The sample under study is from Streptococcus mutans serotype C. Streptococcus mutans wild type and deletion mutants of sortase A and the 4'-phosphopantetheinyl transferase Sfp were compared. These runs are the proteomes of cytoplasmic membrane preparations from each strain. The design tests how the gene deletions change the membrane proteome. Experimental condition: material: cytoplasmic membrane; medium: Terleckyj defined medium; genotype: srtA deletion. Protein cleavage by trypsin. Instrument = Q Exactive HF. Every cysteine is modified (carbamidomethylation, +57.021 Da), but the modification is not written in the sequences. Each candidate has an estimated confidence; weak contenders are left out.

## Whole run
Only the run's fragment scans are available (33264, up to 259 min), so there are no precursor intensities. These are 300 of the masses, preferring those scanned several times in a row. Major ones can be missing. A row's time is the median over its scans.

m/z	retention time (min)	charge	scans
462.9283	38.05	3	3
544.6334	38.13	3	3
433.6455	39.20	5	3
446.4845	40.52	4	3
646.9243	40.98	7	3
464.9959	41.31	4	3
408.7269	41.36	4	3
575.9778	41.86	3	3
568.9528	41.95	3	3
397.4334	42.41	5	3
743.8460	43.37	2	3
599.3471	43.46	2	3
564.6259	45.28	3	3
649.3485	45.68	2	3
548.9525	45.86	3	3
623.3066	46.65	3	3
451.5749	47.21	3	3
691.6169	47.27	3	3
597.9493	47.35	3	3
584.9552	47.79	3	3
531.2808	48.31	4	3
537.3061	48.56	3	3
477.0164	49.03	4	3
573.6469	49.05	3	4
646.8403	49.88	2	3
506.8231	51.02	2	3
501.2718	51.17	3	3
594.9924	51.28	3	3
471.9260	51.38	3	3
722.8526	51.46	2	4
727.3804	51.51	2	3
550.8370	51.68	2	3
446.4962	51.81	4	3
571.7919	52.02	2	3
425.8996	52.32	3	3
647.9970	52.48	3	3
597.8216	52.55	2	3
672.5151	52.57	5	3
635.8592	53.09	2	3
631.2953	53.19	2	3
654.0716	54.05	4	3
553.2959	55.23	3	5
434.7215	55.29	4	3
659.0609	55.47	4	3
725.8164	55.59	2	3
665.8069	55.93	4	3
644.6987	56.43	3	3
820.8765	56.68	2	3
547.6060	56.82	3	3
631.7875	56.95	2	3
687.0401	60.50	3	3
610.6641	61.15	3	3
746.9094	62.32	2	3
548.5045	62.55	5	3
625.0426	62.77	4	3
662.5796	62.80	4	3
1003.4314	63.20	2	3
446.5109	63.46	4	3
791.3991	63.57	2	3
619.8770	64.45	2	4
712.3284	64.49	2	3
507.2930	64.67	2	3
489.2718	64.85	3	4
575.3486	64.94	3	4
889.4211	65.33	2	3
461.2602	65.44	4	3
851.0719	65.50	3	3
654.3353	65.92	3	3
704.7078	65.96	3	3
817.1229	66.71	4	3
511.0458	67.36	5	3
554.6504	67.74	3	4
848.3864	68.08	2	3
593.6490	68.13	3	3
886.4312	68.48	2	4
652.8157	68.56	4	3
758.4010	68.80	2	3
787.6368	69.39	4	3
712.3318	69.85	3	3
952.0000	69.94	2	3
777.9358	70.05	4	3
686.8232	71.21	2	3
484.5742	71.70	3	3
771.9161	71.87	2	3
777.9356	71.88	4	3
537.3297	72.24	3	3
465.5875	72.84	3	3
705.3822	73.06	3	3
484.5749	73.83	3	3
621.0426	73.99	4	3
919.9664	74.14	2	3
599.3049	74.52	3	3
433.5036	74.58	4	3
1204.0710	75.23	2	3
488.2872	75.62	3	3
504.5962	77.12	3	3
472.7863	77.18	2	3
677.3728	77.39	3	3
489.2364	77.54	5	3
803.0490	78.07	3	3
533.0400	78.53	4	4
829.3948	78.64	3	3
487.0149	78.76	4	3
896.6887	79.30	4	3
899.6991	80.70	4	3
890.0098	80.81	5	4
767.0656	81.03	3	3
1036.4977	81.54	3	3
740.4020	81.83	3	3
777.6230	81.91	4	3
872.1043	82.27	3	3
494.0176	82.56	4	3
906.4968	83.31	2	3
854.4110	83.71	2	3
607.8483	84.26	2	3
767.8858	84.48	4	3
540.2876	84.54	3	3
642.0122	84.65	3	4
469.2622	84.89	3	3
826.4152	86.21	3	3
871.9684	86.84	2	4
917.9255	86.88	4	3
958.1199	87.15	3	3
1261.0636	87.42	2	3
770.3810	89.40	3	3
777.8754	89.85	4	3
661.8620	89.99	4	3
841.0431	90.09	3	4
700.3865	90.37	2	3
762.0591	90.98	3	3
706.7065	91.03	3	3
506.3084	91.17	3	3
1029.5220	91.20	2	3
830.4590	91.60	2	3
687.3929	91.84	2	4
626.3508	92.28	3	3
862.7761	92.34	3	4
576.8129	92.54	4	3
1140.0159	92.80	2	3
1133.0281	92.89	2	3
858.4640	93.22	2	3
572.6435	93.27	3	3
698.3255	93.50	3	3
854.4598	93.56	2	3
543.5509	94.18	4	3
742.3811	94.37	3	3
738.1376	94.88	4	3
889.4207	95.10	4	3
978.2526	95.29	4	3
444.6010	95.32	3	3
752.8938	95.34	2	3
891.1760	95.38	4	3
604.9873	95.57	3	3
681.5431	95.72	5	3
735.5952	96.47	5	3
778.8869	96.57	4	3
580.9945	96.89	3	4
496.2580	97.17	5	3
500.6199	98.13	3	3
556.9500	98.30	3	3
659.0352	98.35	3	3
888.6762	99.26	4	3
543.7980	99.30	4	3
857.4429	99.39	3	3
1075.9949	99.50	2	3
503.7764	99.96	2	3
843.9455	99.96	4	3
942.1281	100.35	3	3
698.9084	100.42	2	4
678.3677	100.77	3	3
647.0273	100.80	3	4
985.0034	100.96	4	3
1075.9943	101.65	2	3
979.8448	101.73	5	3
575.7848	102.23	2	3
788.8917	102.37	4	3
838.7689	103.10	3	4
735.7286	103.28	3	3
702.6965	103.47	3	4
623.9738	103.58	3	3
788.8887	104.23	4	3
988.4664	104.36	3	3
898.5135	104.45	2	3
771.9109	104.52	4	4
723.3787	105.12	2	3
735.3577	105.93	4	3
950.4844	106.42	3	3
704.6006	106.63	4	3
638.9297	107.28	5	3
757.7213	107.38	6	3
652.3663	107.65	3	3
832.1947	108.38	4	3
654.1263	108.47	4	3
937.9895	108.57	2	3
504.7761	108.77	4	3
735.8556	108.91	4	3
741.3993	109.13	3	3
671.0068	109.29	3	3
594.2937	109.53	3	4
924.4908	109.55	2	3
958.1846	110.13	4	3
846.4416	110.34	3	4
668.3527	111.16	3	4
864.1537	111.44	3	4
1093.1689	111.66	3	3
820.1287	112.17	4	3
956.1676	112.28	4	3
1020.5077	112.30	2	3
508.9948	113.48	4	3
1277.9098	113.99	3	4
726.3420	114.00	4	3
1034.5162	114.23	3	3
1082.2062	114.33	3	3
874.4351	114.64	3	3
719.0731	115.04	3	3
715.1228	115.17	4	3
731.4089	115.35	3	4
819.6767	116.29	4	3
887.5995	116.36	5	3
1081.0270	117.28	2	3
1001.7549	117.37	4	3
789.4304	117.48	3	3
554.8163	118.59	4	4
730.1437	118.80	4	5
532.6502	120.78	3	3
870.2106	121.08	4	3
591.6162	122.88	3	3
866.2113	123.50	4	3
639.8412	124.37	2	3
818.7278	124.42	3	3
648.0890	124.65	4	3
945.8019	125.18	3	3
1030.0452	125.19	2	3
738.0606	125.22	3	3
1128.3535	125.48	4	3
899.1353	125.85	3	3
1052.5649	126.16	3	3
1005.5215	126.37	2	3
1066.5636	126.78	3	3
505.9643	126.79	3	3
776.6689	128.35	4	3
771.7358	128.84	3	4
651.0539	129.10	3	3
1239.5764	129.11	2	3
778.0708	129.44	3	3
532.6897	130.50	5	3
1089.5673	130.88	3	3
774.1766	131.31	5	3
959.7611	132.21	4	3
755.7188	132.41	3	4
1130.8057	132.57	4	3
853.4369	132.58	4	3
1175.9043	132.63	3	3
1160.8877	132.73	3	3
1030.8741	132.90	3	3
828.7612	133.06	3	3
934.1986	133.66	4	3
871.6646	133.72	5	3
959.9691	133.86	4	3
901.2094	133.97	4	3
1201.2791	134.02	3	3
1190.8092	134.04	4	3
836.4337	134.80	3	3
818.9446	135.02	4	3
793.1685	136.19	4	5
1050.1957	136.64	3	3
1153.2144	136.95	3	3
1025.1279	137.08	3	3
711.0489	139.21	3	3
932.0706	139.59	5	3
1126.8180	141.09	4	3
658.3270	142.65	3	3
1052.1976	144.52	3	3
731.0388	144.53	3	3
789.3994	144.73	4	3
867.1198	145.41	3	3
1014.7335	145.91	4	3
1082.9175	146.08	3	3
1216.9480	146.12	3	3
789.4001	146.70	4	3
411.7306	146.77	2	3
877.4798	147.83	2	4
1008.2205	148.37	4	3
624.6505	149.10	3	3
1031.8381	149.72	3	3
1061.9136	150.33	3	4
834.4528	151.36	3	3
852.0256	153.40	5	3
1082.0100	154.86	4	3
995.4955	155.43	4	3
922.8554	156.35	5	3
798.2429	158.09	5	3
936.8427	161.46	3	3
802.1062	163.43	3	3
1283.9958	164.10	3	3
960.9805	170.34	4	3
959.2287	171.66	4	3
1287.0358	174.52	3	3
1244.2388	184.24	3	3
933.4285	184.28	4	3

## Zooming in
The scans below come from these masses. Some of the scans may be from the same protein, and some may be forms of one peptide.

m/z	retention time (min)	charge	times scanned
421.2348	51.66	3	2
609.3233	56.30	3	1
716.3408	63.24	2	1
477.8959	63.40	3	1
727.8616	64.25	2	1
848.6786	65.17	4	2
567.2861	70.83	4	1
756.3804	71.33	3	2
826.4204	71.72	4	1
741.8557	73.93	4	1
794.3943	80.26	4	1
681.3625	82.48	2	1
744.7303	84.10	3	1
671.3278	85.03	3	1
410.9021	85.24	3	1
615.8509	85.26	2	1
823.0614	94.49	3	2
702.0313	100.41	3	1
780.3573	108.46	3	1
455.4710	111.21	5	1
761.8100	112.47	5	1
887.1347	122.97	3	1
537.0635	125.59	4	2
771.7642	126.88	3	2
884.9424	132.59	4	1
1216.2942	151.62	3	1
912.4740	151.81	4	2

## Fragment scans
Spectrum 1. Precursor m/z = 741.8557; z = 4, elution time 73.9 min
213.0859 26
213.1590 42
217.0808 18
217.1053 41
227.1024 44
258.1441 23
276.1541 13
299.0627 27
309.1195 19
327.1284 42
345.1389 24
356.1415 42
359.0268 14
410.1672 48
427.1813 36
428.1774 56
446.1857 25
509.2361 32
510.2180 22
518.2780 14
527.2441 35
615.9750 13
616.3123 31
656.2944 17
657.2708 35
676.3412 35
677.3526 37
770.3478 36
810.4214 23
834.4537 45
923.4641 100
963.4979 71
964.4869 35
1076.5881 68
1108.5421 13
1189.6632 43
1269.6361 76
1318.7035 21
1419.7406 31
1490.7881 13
Peak assignments: {"276.1541": "y2+ +EK", "518.2780": "y4+ +IE", "834.4537": "y7+ +TSK", "963.4979": "y8+ +E", "1076.5881": "y9+ +I", "1189.6632": "y10+ +I", "1318.7035": "y11+ +E", "1419.7406": "y12+ +T", "1490.7881": "y13+ +A", "810.4214": "y14++ +E", "923.4641": "y16++ +PE", "615.9750": "y16+++", "217.0808": "b2+ +ES", "345.1389": "b3+ +Q", "446.1857": "b4+ +T", "258.1441": "y2-H2O+", "327.1284": "b3-H2O+", "428.1774": "b4-H2O+", "527.2441": "b5-H2O+", "657.2708": "b6-NH3+", "227.1024": "internal-PE", "356.1415": "internal-PEE", "427.1813": "internal-PEEA"}
Best match: ESQTVETDQTPEEATEIIETSKIEEK - near certain
Source protein: Secreted protein (SMU_1787c, Q8DSJ6)

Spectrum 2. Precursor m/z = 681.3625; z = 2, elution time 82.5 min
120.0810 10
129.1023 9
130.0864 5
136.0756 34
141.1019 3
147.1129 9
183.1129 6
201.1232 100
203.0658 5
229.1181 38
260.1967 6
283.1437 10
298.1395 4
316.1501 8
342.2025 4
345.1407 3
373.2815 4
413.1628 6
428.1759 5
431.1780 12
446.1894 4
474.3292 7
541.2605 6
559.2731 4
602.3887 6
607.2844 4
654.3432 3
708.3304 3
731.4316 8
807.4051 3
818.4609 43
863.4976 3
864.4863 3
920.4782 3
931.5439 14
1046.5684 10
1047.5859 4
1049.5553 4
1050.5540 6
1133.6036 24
Peak assignments: {"147.1129": "y1+ +K", "260.1967": "y2+ +L", "373.2815": "y3+ +L", "474.3292": "y4+ +T", "602.3887": "y5+ +Q", "731.4316": "y6+ +E", "818.4609": "y7+ +S", "931.5439": "y8+ +I", "1046.5684": "y9+ +D", "1133.6036": "y10+ +S", "229.1181": "b2+ +DL", "316.1501": "b3+ +S", "431.1780": "b4+ +D", "129.1023": "y1-H2O+", "130.0864": "y1-NH3+", "298.1395": "b3-H2O+", "413.1628": "b4-H2O+", "201.1232": "a2+", "203.0658": "internal-SD", "345.1407": "internal-SEQ", "446.1894": "internal-SEQT"}
Best match: DLSDISEQTLLK - near certain
Source protein: Aminoacyltransferase FemA (IGS65_004445, A0AAX1K4X7)

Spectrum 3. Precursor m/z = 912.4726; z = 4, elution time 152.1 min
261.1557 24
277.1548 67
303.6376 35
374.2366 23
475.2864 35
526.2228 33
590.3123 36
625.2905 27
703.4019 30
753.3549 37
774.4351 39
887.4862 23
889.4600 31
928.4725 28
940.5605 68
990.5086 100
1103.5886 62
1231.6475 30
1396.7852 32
Peak assignments: {"261.1557": "y2+ +NK", "374.2366": "y3+ +L", "475.2864": "y4+ +T", "590.3123": "y5+ +D", "703.4019": "y6+ +I", "774.4351": "y7+ +A", "889.4600": "y8+ +D", "990.5086": "y9+ +T", "1103.5886": "y10+ +L", "1231.6475": "y11+ +Q", "928.4725": "y18++", "277.1548": "b2+ +YL", "526.2228": "internal-PGAGNE"}
Best match: YLLTPEIFTILETQEPGAGNEVQLTDAIDTLNK - very likely
Source protein: UTP--glucose-1-phosphate uridylyltransferase (gluA, O66123)

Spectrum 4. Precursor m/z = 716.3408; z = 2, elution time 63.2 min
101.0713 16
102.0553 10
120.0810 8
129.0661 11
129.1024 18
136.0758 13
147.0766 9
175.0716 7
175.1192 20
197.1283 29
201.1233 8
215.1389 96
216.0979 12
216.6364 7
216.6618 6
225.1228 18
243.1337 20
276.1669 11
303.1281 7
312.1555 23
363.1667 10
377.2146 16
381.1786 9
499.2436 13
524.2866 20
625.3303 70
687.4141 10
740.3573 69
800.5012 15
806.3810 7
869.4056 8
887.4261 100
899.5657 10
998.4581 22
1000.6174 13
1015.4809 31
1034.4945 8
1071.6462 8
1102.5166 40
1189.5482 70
Peak assignments: {"175.1192": "y1+ +R", "276.1669": "y2+ +T", "377.2146": "y3+ +T", "524.2866": "y4+ +F", "625.3303": "y5+ +T", "740.3573": "y6+ +D", "887.4261": "y7+ +F", "1015.4809": "y8+ +Q", "1102.5166": "y9+ +S", "1189.5482": "y10+ +S", "243.1337": "b2+ +EL", "998.4581": "y8-NH3+", "499.2436": "y8-H2O++", "225.1228": "b2-H2O+", "312.1555": "b3-H2O+", "102.0553": "a1+", "215.1389": "a2+", "147.0766": "internal-SS-CO", "175.0716": "internal-SS", "201.1233": "internal-LS", "216.0979": "internal-SQ", "303.1281": "internal-SSQ", "363.1667": "internal-SQF", "101.0713": "imm. Q", "120.0810": "imm. F"}
Best match: ELSSQFDTFTTR - near certain
Source protein: Aminoacyltransferase FemA (IGS65_004445, A0AAX1K4X7)

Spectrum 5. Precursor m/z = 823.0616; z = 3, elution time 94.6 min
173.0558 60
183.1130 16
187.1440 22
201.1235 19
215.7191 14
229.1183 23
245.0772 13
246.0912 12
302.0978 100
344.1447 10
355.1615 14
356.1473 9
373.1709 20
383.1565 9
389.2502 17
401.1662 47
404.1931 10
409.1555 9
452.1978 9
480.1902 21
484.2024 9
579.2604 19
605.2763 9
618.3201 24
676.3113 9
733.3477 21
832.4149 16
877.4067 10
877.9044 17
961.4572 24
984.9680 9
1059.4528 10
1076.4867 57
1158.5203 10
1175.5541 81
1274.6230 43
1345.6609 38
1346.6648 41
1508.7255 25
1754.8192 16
Peak assignments: {"389.2502": "y3+ +NKK", "618.3201": "y5+ +ND", "733.3477": "y6+ +D", "832.4149": "y7+ +V", "961.4572": "y8+ +E", "1076.4867": "y9+ +D", "1175.5541": "y10+ +V", "1274.6230": "y11+ +V", "1345.6609": "y12+ +A", "1508.7255": "y13+ +Y", "877.4067": "y16++ +GGM", "173.0558": "b2+ +GD", "302.0978": "b3+ +E", "401.1662": "b4+ +V", "1059.4528": "y9-NH3+", "1158.5203": "y10-NH3+", "383.1565": "b4-H2O+", "373.1709": "a4+", "183.1130": "internal-VT-H2O", "201.1235": "internal-VT", "229.1183": "internal-EV", "245.0772": "internal-DE", "246.0912": "internal-GGM", "344.1447": "internal-DEV", "409.1555": "internal-GGMY", "877.9044": "y16++ isotope", "1346.6648": "y12+ isotope"}
Best match: GDEVVTIGGMYAVVDEVDNDNKK - near certain
Source protein: Secreted protein (SMU_1787c, Q8DSJ6)

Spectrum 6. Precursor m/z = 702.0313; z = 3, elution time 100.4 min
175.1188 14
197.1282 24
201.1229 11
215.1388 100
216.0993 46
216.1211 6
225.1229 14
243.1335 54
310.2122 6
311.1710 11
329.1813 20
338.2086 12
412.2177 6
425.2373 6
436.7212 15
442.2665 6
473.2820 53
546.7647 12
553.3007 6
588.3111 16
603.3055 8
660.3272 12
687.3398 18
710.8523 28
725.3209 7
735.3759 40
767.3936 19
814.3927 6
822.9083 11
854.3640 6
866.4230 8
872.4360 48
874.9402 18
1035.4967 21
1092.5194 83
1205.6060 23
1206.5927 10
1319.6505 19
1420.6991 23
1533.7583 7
Peak assignments: {"175.1188": "y1+ +R", "473.2820": "y4+ +GLQ", "588.3111": "y5+ +D", "735.3759": "y6+ +F", "872.4360": "y7+ +H", "436.7212": "y7++", "1035.4967": "y8+ +Y", "1092.5194": "y9+ +G", "546.7647": "y9++", "1205.6060": "y10+ +L", "603.3055": "y10++", "1319.6505": "y11+ +N", "660.3272": "y11++", "1420.6991": "y12+ +T", "710.8523": "y12++", "767.3936": "y13++ +L", "874.9402": "y15++ +SQ", "243.1335": "b2+ +EL", "822.9083": "y14-NH3++", "866.4230": "y15-NH3++", "225.1229": "b2-H2O+", "338.2086": "b3-H2O+", "425.2373": "b4-H2O+", "553.3007": "b5-H2O+", "215.1388": "a2+", "201.1229": "internal-IS", "216.0993": "internal-SQ", "311.1710": "internal-ISQ-H2O", "329.1813": "internal-ISQ", "442.2665": "internal-LISQ"}
Best match: ELISQLTNLGYHFDGLQR - near certain
Source protein: Aminoacyltransferase FemA (IGS65_004445, A0AAX1K4X7)

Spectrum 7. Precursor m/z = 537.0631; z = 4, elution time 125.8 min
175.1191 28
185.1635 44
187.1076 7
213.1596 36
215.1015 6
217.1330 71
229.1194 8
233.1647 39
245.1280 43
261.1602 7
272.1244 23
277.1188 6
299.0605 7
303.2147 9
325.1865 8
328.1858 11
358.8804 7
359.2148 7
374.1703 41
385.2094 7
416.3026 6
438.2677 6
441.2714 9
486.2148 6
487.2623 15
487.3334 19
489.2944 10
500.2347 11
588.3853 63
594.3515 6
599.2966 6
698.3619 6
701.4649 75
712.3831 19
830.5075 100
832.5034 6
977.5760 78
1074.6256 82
Peak assignments: {"175.1191": "y1+ +R", "303.2147": "y2+ +K", "416.3026": "y3+ +I", "487.3334": "y4+ +A", "588.3853": "y5+ +T", "701.4649": "y6+ +L", "830.5075": "y7+ +E", "977.5760": "y8+ +F", "489.2944": "y8++", "1074.6256": "y9+ +P", "358.8804": "y9+++", "594.3515": "y10++ +L", "213.1596": "b2+ +IV", "441.2714": "b4+ +LD", "712.3831": "b7+ +VDG", "185.1635": "a2+", "187.1076": "internal-DV-CO", "215.1015": "internal-DV", "217.1330": "internal-PF-CO", "229.1194": "internal-LD", "233.1647": "internal-FL-CO", "245.1280": "internal-PF", "261.1602": "internal-FL", "272.1244": "internal-VDG", "277.1188": "internal-FE", "328.1858": "internal-VLD", "374.1703": "internal-PFE", "359.2148": "y9+++ isotope"}
Best match: IVLDVDGVFLPFELTAIKR - near certain
Source protein: Secreted protein (SMU_1787c, Q8DSJ6)

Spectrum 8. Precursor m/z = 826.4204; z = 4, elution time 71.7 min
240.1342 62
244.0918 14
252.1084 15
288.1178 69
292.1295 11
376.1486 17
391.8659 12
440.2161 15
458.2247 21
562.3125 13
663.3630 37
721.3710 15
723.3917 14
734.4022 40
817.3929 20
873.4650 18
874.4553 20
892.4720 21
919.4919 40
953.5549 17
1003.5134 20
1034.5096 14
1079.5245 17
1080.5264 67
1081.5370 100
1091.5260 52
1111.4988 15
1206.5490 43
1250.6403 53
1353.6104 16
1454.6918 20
Peak assignments: {"562.3125": "y5+", "663.3630": "y6+ +T", "734.4022": "y7+ +A", "919.4919": "y9+ +GQ", "1034.5096": "y10+ +D", "1091.5260": "y11+ +G", "1206.5490": "y12+ +D", "1353.6104": "y13+ +F", "1454.6918": "y14+ +T", "1111.4988": "y20++", "953.5549": "b9+", "240.1342": "b2-H2O+", "723.3917": "b7-H2O+", "288.1178": "internal-SAE", "292.1295": "internal-YQ", "376.1486": "internal-PYD"}
Best match: EKGALELVIKPYDTYQTFDGDGQATSAEKK - very likely
Source protein: Aminoacyltransferase FemA (IGS65_004445, A0AAX1K4X7)

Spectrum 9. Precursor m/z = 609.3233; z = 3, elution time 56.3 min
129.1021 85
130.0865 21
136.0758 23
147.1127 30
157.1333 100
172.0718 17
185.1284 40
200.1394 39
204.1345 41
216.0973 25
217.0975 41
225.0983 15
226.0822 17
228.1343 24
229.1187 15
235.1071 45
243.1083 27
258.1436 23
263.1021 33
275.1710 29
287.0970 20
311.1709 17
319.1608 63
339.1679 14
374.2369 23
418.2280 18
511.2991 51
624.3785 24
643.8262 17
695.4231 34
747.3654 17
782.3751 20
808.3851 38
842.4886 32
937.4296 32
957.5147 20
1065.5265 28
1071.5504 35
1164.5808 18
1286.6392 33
Peak assignments: {"147.1127": "y1+ +K", "275.1710": "y2+ +Q", "374.2369": "y3+ +V", "511.2991": "y4+ +H", "624.3785": "y5+ +L", "695.4231": "y6+ +A", "842.4886": "y7+ +F", "957.5147": "y8+ +D", "1071.5504": "y9+ +N", "1286.6392": "y11+ +SQ", "643.8262": "y11++", "185.1284": "b2+ +AL", "129.1021": "y1-H2O+", "130.0865": "y1-NH3+", "258.1436": "y2-NH3+", "157.1333": "a2+", "200.1394": "internal-NI-CO", "216.0973": "internal-SQ", "228.1343": "internal-NI", "235.1071": "internal-DF-CO", "243.1083": "internal-QN", "263.1021": "internal-DF"}
Best match: ALQNISQNDFALHVQK - near certain
Source protein: Aminoacyltransferase FemA (IGS65_004445, A0AAX1K4X7)

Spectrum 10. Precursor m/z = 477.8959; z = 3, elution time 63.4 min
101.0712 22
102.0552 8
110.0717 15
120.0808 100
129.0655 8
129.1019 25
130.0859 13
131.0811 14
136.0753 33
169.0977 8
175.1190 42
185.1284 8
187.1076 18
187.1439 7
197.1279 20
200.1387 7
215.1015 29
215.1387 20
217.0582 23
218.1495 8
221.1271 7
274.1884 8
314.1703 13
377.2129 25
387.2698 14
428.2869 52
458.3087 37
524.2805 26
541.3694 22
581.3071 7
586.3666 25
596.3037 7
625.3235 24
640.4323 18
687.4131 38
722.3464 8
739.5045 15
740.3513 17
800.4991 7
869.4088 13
The same neutral mass as scan 4, in a different charge state and at about the same time. The peaks in common include scan 4's y1+, y3+, y4+, y5+ and y6+.
Peak assignments: {"175.1190": "y1+ +R", "377.2129": "y3+ +TT", "524.2805": "y4+ +F", "625.3235": "y5+ +T", "740.3513": "y6+ +D", "722.3464": "y6-H2O+", "869.4088": "y7-H2O+", "102.0552": "a1+", "215.1387": "a2+", "101.0712": "imm. Q", "120.0808": "imm. F"}
Best match: ELSSQFDTFTTR - very likely
Source protein: Aminoacyltransferase FemA (IGS65_004445, A0AAX1K4X7)

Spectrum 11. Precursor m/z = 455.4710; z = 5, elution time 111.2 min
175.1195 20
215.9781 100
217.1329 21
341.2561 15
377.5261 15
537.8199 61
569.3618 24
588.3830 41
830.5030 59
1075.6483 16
Compared with scan 7, this peptide measures about 128.10 Da heavier. The peaks in common include that scan's y1+, y5+ and y7+. Shifted by that mass: that scan's b2+ to 341.2561 (b3+ here), b4+ to 569.3618 (b5+ here).
Peak assignments: {"175.1195": "y1+ +R", "588.3830": "y5+", "830.5030": "y7+ +EL", "537.8199": "y9++ +PF", "341.2561": "b3+ +KIV", "569.3618": "b5+ +LD"}
Best match: KIVLDVDGVFLPFELTAIKR - very likely
Source protein: Secreted protein (SMU_1787c, Q8DSJ6)

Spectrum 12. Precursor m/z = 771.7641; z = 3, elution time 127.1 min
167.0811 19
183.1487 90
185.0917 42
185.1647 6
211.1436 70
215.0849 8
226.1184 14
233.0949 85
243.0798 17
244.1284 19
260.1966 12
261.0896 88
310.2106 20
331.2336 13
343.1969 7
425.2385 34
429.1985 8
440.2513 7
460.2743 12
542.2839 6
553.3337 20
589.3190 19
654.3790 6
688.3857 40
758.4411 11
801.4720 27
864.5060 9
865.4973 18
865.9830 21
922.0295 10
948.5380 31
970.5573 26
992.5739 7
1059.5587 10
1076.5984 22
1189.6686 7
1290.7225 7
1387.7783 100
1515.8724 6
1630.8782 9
Peak assignments: {"260.1966": "y2+ +LK", "331.2336": "y3+ +A", "460.2743": "y4+ +E", "589.3190": "y5+ +E", "688.3857": "y6+ +V", "801.4720": "y7+ +I", "948.5380": "y8+ +F", "1076.5984": "y9+ +Q", "1290.7225": "y11+ +TI", "1387.7783": "y12+ +P", "1515.8724": "y13+ +K", "758.4411": "y13++", "922.0295": "y16++ +IVD", "970.5573": "y17++ +P", "261.0896": "b2+ +EM", "243.0798": "b2-H2O+", "233.0949": "a2+", "183.1487": "internal-LP-CO", "211.1436": "internal-LP", "244.1284": "internal-DK", "310.2106": "internal-PIV", "343.1969": "internal-VDK", "425.2385": "internal-PIVD", "429.1985": "internal-VEEA", "440.2513": "internal-VDKP", "553.3337": "internal-PIVDK"}
Best match: EMLPIVDKPTIQFIVEEALK - near certain
Source protein: UTP--glucose-1-phosphate uridylyltransferase (gluA, O66123)

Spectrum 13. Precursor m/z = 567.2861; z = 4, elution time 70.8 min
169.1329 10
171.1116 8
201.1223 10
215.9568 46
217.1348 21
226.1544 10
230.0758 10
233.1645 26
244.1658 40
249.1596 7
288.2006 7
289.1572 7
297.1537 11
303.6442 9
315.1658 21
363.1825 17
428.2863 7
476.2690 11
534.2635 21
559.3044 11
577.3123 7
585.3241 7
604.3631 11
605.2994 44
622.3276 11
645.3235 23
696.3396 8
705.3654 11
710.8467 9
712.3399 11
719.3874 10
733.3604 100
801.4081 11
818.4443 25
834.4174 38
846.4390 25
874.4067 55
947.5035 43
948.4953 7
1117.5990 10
Peak assignments: {"363.1825": "y3+ +TDK", "476.2690": "y4+ +I", "604.3631": "y5+ +K", "719.3874": "y6+ +D", "834.4174": "y7+ +D", "947.5035": "y8+ +I", "1117.5990": "y10+ +GL", "559.3044": "y10++", "645.3235": "y12++ +GD", "710.8467": "y13++ +M", "534.2635": "b4+", "605.2994": "b5+ +A", "733.3604": "b6+ +Q", "846.4390": "b7+ +I", "705.3654": "a6+", "818.4443": "a7+", "171.1116": "internal-GL", "230.0758": "internal-GDG"}
Best match: VRDYAQIMGDGLIDDKITDK - very likely
Source protein: Holliday junction branch migration complex subunit RuvB (ruvB, Q8DWI4)

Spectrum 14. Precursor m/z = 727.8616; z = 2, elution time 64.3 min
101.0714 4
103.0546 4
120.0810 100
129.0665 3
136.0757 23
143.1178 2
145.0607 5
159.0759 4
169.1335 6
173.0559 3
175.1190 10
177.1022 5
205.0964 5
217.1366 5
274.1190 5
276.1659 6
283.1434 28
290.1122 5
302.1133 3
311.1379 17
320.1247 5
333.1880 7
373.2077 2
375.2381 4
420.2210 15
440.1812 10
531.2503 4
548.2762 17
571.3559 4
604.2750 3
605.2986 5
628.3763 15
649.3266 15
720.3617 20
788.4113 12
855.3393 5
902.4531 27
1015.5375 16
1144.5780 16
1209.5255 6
Peak assignments: {"175.1190": "y1+ +R", "276.1659": "y2+ +T", "375.2381": "y3+ +V", "571.3559": "y5+ +PV", "628.3763": "y6+ +G", "788.4113": "y7+ +C", "902.4531": "y8+ +N", "1015.5375": "y9+ +I", "1144.5780": "y10+ +E", "311.1379": "b2+ +YF", "440.1812": "b3+ +E", "283.1434": "a2+", "120.0810": "imm. F", "136.0757": "imm. Y"}
Best match: YFEINCGPVVTR - near certain
Source protein: Aminoacyltransferase FemA (IGS65_004445, A0AAX1K4X7)

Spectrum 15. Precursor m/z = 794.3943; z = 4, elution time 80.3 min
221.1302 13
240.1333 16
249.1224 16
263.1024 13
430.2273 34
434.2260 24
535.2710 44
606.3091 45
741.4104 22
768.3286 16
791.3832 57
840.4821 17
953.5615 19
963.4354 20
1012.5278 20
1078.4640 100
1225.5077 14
Against scan 8, this peptide measures about 128.10 Da lighter. The peaks in common include that scan's b9+. Shifted by that mass: that scan's y6+ to 535.2710 (y5+ here), y7+ to 606.3091 (y6+ here), y9+ to 791.3832 (y8+ here), y11+ to 963.4354 (y10+ here), y12+ to 1078.4640 (y11+ here).
Peak assignments: {"434.2260": "y4+", "535.2710": "y5+ +T", "606.3091": "y6+ +A", "791.3832": "y8+ +GQ", "963.4354": "y10+ +GD", "1078.4640": "y11+ +D", "741.4104": "b7+", "840.4821": "b8+ +V", "953.5615": "b9+ +I", "240.1333": "b2-H2O+", "221.1302": "internal-TF-CO", "249.1224": "internal-TF", "263.1024": "internal-FD"}
Best match: EKGALELVIKPYDTYQTFDGDGQATSAEK - very likely
Source protein: Aminoacyltransferase FemA (IGS65_004445, A0AAX1K4X7)

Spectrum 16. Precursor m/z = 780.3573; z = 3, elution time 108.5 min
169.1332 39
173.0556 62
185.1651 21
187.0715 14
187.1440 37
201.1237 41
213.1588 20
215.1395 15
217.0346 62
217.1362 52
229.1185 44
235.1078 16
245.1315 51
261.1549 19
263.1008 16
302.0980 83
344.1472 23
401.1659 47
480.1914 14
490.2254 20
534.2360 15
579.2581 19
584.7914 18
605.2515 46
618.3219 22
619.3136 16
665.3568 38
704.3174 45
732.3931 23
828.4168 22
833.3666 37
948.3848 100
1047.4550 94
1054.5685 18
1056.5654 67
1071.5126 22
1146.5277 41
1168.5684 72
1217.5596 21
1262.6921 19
Against scan 5, the neutral mass is about 128.11 Da lighter. Recurring here: scan 5's b2+, b3+ and b4+. Shifted by that mass: scan 5's y7+ to 704.3174 (y6+ here), y9+ to 948.3848 (y8+ here), y10+ to 1047.4550 (y9+ here), y11+ to 1146.5277 (y10+ here), y12+ to 1217.5596 (y11+ here).
Peak assignments: {"261.1549": "y2+ +NK", "490.2254": "y4+ +ND", "605.2515": "y5+ +D", "704.3174": "y6+ +V", "833.3666": "y7+ +E", "948.3848": "y8+ +D", "1047.4550": "y9+ +V", "1146.5277": "y10+ +V", "1217.5596": "y11+ +A", "173.0556": "b2+ +GD", "302.0980": "b3+ +E", "401.1659": "b4+ +V", "828.4168": "b9+", "344.1472": "y6-NH3++", "187.1440": "internal-TI-CO", "201.1237": "internal-VT", "215.1395": "internal-TI", "229.1185": "internal-EV", "235.1078": "internal-YA"}
Best match: GDEVVTIGGMYAVVDEVDNDNK - very likely
Source protein: Secreted protein (SMU_1787c, Q8DSJ6)

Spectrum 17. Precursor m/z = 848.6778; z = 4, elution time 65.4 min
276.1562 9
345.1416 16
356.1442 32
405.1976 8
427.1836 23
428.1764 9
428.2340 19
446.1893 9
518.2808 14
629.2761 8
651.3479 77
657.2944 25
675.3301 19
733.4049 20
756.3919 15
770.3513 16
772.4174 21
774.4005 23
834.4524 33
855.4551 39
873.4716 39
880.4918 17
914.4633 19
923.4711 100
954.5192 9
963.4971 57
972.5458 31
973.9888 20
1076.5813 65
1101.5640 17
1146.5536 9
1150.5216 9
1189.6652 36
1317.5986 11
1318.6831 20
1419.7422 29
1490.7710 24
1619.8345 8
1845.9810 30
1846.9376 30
Compared with scan 1, the neutral mass is about 427.29 Da heavier. The peaks in common include that scan's y4+, y7+, y8+, y9+, y10+, y12+, y13+ and y16++. Moved by the same mass: scan 1's b3+ to 772.4174 (b7+ here), b4+ to 873.4716 (b8+ here).
Peak assignments: {"276.1562": "y2+ +EK", "405.1976": "y3+ +E", "518.2808": "y4+ +I", "733.4049": "y6+ +SK", "834.4524": "y7+ +T", "963.4971": "y8+ +E", "1076.5813": "y9+ +I", "1189.6652": "y10+ +I", "1419.7422": "y12+ +TE", "1490.7710": "y13+ +A", "1619.8345": "y14+ +E", "923.4711": "y16++ +PE", "973.9888": "y17++ +T", "772.4174": "b7+", "873.4716": "b8+ +T", "972.5458": "b9+ +V", "1101.5640": "b10+ +E", "651.3479": "y11-NH3++", "914.4633": "y16-H2O++", "855.4551": "b8-H2O+", "428.2340": "b8-H2O++", "954.5192": "b9-H2O+", "345.1416": "internal-ESQ", "356.1442": "internal-PEE", "427.1836": "internal-PEEA", "446.1893": "internal-ESQT"}
Best match: VVTKESQTVETDQTPEEATEIIETSKIEEK - near certain
Source protein: Secreted protein (SMU_1787c, Q8DSJ6)

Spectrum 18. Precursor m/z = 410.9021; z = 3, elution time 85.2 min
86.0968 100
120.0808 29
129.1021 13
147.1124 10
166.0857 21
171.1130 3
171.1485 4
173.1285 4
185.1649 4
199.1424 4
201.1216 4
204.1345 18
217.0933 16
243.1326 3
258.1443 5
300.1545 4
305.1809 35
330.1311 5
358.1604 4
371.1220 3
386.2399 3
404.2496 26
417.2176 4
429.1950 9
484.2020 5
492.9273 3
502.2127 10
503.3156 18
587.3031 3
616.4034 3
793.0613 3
Peak assignments: {"147.1124": "y1+ +K", "204.1345": "y2+ +G", "305.1809": "y3+ +T", "404.2496": "y4+ +V", "503.3156": "y5+ +V", "616.4034": "y6+ +L", "258.1443": "b3+ +SGI", "502.2127": "b5+ +ED", "129.1021": "y1-H2O+", "386.2399": "y4-H2O+", "484.2020": "b5-H2O+", "171.1130": "internal-GI", "171.1485": "internal-VV-CO", "173.1285": "internal-VT-CO", "199.1424": "internal-VV", "201.1216": "internal-VT", "243.1326": "internal-IE", "300.1545": "internal-GIE", "358.1604": "internal-IED", "86.0968": "imm. L/I"}
Best match: SGIEDILVVTGK - near certain
Source protein: UTP--glucose-1-phosphate uridylyltransferase (gluA, O66123)

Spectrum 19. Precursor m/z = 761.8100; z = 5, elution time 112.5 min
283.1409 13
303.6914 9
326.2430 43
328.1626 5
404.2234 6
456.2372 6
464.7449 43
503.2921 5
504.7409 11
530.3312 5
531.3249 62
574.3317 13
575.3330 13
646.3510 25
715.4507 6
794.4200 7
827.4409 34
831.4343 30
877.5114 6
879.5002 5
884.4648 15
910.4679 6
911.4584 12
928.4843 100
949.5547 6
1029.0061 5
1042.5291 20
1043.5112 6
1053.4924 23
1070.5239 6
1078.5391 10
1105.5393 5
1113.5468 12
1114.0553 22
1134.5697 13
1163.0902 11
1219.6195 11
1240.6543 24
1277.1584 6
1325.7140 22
Peak assignments: {"531.3249": "y5+", "646.3510": "y6+ +D", "831.4343": "y8+ +AN", "928.4843": "y9+ +P", "464.7449": "y9++", "1042.5291": "y10+ +N", "1325.7140": "y13+ +IGI", "326.2430": "b3+ +VLL", "1240.6543": "b23++", "827.4409": "b23+++", "910.4679": "y9-H2O+", "911.4584": "y9-NH3+", "456.2372": "y9-NH3++", "283.1409": "internal-NPA"}
Best match: VLLVSPFDKSSLKDIEHAINASDIGINPANDGSVIR - toss-up
Source protein: Ribosome-recycling factor (frr, Q8DSY2), if the peptide is right

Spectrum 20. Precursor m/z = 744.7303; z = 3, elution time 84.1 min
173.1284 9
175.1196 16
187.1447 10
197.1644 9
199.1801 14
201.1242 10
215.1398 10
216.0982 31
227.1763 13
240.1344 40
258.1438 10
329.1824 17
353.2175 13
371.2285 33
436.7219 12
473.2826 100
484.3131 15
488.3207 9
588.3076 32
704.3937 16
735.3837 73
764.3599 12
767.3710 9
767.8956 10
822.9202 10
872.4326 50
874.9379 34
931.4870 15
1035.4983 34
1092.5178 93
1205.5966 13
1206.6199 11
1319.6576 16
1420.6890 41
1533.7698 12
Against scan 6, the neutral mass is about 128.10 Da heavier. Recurring here: scan 6's y7+, y7++, y8+, y9+, y10+, y11+, y12+ and y15++. Moved by the same mass: scan 6's b2+ to 371.2285 (b3+ here).
Peak assignments: {"175.1196": "y1+ +R", "473.2826": "y4+ +GLQ", "588.3076": "y5+ +D", "735.3837": "y6+ +F", "872.4326": "y7+ +H", "436.7219": "y7++", "1035.4983": "y8+ +Y", "1092.5178": "y9+ +G", "1205.5966": "y10+ +L", "1319.6576": "y11+ +N", "1420.6890": "y12+ +T", "1533.7698": "y13+ +L", "874.9379": "y15++ +SQ", "931.4870": "y16++ +I", "258.1438": "b2+ +KE", "371.2285": "b3+ +L", "484.3131": "b4+ +I", "822.9202": "y14-NH3++", "240.1344": "b2-H2O+", "353.2175": "b3-H2O+", "173.1284": "internal-IS-CO", "187.1447": "internal-LT-CO", "199.1801": "internal-LI-CO", "201.1242": "internal-IS", "215.1398": "internal-LT", "216.0982": "internal-SQ", "227.1763": "internal-LI", "329.1824": "internal-ISQ"}
Best match: KELISQLTNLGYHFDGLQR - very likely
Source protein: Aminoacyltransferase FemA (IGS65_004445, A0AAX1K4X7)

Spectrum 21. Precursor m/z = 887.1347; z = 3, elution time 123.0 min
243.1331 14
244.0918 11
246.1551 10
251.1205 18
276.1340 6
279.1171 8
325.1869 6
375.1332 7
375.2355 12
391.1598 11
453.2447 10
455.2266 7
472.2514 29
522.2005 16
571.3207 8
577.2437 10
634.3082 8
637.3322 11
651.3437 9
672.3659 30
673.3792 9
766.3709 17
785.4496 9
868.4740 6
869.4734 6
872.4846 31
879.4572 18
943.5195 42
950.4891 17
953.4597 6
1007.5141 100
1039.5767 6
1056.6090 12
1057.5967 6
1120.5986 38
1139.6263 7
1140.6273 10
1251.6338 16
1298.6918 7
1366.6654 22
Peak assignments: {"246.1551": "y2+ +AR", "472.2514": "y4+ +PE", "571.3207": "y5+ +V", "672.3659": "y6+ +T", "785.4496": "y7+ +I", "872.4846": "y8+ +S", "943.5195": "y9+ +A", "1056.6090": "y10+ +L", "1298.6918": "y12+ +NQ", "243.1331": "b2+ +IE", "634.3082": "b5+ +VEY", "953.4597": "b8+ +YGV", "455.2266": "y4-NH3+", "1039.5767": "y10-NH3+", "325.1869": "internal-PLN", "453.2447": "internal-PLNQ", "651.3437": "internal-PTPLNQ"}
Best match: IEVEYYGVPTPLNQLASITVPEAR - near certain
Source protein: Ribosome-recycling factor (frr, Q8DSY2)
Probable co-eluting peptide: MFQDMIGAIEFDVTR, 2+, precursor 886.92. Ions: b2+ 279.1171, y3+ 375.2355, b4+ 522.2005, y5+ 637.3322, y6+ 766.3709, y7+ 879.4572, y8+ 950.4891, y9+ 1007.5141, y10+ 1120.5986, y11+ 1251.6338, y12+ 1366.6654

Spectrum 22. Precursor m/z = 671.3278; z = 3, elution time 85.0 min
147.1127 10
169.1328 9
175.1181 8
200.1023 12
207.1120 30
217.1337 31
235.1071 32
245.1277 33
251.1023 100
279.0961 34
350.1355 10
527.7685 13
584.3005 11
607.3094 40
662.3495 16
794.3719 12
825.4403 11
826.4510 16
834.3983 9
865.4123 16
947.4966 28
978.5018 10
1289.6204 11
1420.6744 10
Peak assignments: {"147.1127": "y1+ +K", "947.4966": "y8+", "1420.6744": "y13+", "279.0961": "b2+ +DY", "350.1355": "b3+ +A", "251.1023": "a2+"}
Best match: DYAQIMGDGLIDDKITDK selected as M+1 - very likely
Source protein: Holliday junction branch migration complex subunit RuvB (ruvB, Q8DWI4)

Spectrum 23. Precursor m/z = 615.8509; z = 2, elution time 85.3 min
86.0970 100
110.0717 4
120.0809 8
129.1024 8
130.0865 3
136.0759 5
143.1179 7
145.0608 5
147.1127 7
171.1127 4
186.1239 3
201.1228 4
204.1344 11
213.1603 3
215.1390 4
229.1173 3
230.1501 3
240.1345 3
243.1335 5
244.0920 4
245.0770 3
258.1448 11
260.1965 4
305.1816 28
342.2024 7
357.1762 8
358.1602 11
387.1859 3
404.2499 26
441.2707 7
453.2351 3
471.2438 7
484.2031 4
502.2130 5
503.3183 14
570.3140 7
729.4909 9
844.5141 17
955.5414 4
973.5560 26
Same neutral mass as scan 18, at another charge and at about the same time. The peaks in common include that scan's b3+, b5+, y1+, y2+, y3+, y4+ and y5+.
Peak assignments: {"147.1127": "y1+ +K", "204.1344": "y2+ +G", "305.1816": "y3+ +T", "404.2499": "y4+ +V", "503.3183": "y5+ +V", "729.4909": "y7+ +IL", "844.5141": "y8+ +D", "973.5560": "y9+ +E", "145.0608": "b2+ +SG", "258.1448": "b3+ +I", "387.1859": "b4+ +E", "502.2130": "b5+ +D", "129.1024": "y1-H2O+", "130.0865": "y1-NH3+", "186.1239": "y2-H2O+", "955.5414": "y9-H2O+", "240.1345": "b3-H2O+", "484.2031": "b5-H2O+", "230.1501": "a3+", "143.1179": "internal-GI-CO", "171.1127": "internal-GI", "201.1228": "internal-VT", "213.1603": "internal-LV", "215.1390": "internal-IE-CO", "229.1173": "internal-DI", "243.1335": "internal-IE", "245.0770": "internal-ED", "342.2024": "internal-DIL", "358.1602": "internal-IED", "441.2707": "internal-DILV", "471.2438": "internal-IEDI", "86.0970": "imm. L/I"}
Best match: SGIEDILVVTGK - near certain
Source protein: UTP--glucose-1-phosphate uridylyltransferase (gluA, O66123)

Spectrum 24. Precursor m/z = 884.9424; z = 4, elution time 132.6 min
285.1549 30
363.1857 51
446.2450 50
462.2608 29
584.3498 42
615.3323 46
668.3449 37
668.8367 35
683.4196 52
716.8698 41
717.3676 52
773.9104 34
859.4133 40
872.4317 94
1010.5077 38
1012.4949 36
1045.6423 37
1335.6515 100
Peak assignments: nothing assigned
Best match: none found

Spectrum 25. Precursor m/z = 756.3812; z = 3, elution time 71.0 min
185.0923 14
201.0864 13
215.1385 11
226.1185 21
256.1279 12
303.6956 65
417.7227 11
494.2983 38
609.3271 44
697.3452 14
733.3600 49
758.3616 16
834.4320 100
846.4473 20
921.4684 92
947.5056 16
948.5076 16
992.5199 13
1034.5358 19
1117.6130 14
Peak assignments: {"947.5056": "y8+", "1117.6130": "y10+ +GL", "733.3600": "b6+", "846.4473": "b7+ +I", "948.5076": "y8+ isotope"}
Best match: VRDYAQIMGDGLIDDKITDK selected as M+1 - very likely
Source protein: Holliday junction branch migration complex subunit RuvB (ruvB, Q8DWI4)

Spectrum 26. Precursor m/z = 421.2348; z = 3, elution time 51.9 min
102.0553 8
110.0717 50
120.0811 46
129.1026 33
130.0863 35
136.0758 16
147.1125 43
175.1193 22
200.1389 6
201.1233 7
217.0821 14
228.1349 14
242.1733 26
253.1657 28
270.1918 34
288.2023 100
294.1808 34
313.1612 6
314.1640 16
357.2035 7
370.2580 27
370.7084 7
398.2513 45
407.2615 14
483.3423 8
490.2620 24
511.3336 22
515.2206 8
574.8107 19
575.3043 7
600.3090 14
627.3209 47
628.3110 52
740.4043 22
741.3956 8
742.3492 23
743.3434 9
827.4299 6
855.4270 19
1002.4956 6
Peak assignments: {"147.1125": "y1+ +K", "294.1808": "y2+ +F", "407.2615": "y3+ +L", "574.8107": "y9++", "228.1349": "b2+ +LN", "628.3110": "b5+ +RDE", "741.3956": "b6+ +L", "855.4270": "b7+ +N", "129.1026": "y1-H2O+", "130.0863": "y1-NH3+", "200.1389": "a2+", "600.3090": "a5+", "515.2206": "internal-NRDE", "102.0553": "imm. E", "120.0811": "imm. F"}
Best match: LNRDELNLFK - near certain
Source protein: Aminoacyltransferase FemA (IGS65_004445, A0AAX1K4X7)
Probable co-eluting peptide: IRQITTDLLHSDLR, 4+, precursor 420.99. Ions: y1+ 175.1193, b2+ 270.1918, y2+ 288.2023, b3+ 398.2513, y4+ 490.2620, b4+ 511.3336, y5+ 627.3209, y6+ 740.4043

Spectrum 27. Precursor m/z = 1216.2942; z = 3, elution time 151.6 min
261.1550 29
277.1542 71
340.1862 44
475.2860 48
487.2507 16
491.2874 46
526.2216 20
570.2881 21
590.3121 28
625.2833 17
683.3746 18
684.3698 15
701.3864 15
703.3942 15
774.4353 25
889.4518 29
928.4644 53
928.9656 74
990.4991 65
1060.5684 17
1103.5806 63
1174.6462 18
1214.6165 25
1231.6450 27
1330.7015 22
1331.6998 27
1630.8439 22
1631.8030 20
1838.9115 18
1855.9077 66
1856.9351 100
The same neutral mass as scan 3, at another charge and at about the same time. Recurring here: that scan's y5+, y6+, y7+, y8+, y9+, y10+, y11+ and y18++.
Peak assignments: {"261.1550": "y2+ +NK", "475.2860": "y4+ +TL", "590.3121": "y5+ +D", "703.3942": "y6+ +I", "774.4353": "y7+ +A", "889.4518": "y8+ +D", "990.4991": "y9+ +T", "1103.5806": "y10+ +L", "1231.6450": "y11+ +Q", "1330.7015": "y12+ +V", "1630.8439": "y15+ +GNE", "1855.9077": "y18+ +PGA", "928.4644": "y18++", "277.1542": "b2+ +YL", "491.2874": "b4+ +LT", "487.2507": "y9-NH3++", "1214.6165": "y11-NH3+", "1838.9115": "y18-NH3+", "1060.5684": "b9-H2O+", "340.1862": "internal-PEI", "526.2216": "internal-PGAGNE", "701.3864": "internal-PEIFTI", "928.9656": "y18++ isotope", "1331.6998": "y12+ isotope"}
Best match: YLLTPEIFTILETQEPGAGNEVQLTDAIDTLNK - very likely
Source protein: UTP--glucose-1-phosphate uridylyltransferase (gluA, O66123)

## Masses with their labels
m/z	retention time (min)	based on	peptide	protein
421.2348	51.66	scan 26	LNRDELNLFK	Aminoacyltransferase FemA (A0AAX1K4X7)
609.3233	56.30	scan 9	ALQNISQNDFALHVQK	Aminoacyltransferase FemA (A0AAX1K4X7)
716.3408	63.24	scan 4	ELSSQFDTFTTR	Aminoacyltransferase FemA (A0AAX1K4X7)
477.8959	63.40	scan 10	ELSSQFDTFTTR	Aminoacyltransferase FemA (A0AAX1K4X7)
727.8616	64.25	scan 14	YFEINCGPVVTR	Aminoacyltransferase FemA (A0AAX1K4X7)
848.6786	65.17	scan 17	VVTKESQTVETDQTPEEATEIIETSKIEEK	Secreted protein (Q8DSJ6)
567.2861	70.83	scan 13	VRDYAQIMGDGLIDDKITDK	ruvB
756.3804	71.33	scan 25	VRDYAQIMGDGLIDDKITDK selected as M+1	ruvB
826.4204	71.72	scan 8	EKGALELVIKPYDTYQTFDGDGQATSAEKK	Aminoacyltransferase FemA (A0AAX1K4X7)
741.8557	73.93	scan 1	ESQTVETDQTPEEATEIIETSKIEEK	Secreted protein (Q8DSJ6)
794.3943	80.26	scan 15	EKGALELVIKPYDTYQTFDGDGQATSAEK	Aminoacyltransferase FemA (A0AAX1K4X7)
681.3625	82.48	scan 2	DLSDISEQTLLK	Aminoacyltransferase FemA (A0AAX1K4X7)
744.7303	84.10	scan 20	KELISQLTNLGYHFDGLQR	Aminoacyltransferase FemA (A0AAX1K4X7)
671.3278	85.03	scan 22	DYAQIMGDGLIDDKITDK selected as M+1	ruvB
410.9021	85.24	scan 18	SGIEDILVVTGK	gluA
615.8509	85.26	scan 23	SGIEDILVVTGK	gluA
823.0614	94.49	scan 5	GDEVVTIGGMYAVVDEVDNDNKK	Secreted protein (Q8DSJ6)
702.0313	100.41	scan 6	ELISQLTNLGYHFDGLQR	Aminoacyltransferase FemA (A0AAX1K4X7)
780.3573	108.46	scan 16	GDEVVTIGGMYAVVDEVDNDNK	Secreted protein (Q8DSJ6)
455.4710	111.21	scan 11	KIVLDVDGVFLPFELTAIKR	Secreted protein (Q8DSJ6)
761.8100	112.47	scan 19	VLLVSPFDKSSLKDIEHAINASDIGINPANDGSVIR (uncertain)	frr, if the peptide is right
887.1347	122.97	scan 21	IEVEYYGVPTPLNQLASITVPEAR	frr
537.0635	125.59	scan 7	IVLDVDGVFLPFELTAIKR	Secreted protein (Q8DSJ6)
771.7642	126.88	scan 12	EMLPIVDKPTIQFIVEEALK	gluA
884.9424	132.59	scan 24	unknown	-
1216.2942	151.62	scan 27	YLLTPEIFTILETQEPGAGNEVQLTDAIDTLNK	gluA
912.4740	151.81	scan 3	YLLTPEIFTILETQEPGAGNEVQLTDAIDTLNK	gluA

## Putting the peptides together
- Scans 1, 5, 7, 11, 16 and 17: 6 peptides of Secreted protein (SMU_1787c, Q8DSJ6). These scans cover residues 40-111 of its 127 residues.
- Scans 2, 4, 6, 8, 9, 10, 14, 15, 20 and 26: 9 peptides of Aminoacyltransferase FemA (IGS65_004445, A0AAX1K4X7). These scans cover residues 2-17, 67-78, 95-142, 156-167, 190-199 and 279-290 of its 410 residues.
- Scans 3, 12, 18, 23 and 27: 3 peptides of UTP--glucose-1-phosphate uridylyltransferase (gluA, O66123). These scans cover residues 30-61 and 213-245 of its 306 residues.
- Scans 13, 22 and 25: 2 peptides of Holliday junction branch migration complex subunit RuvB (ruvB, Q8DWI4). These scans cover residues 240-259 of its 344 residues.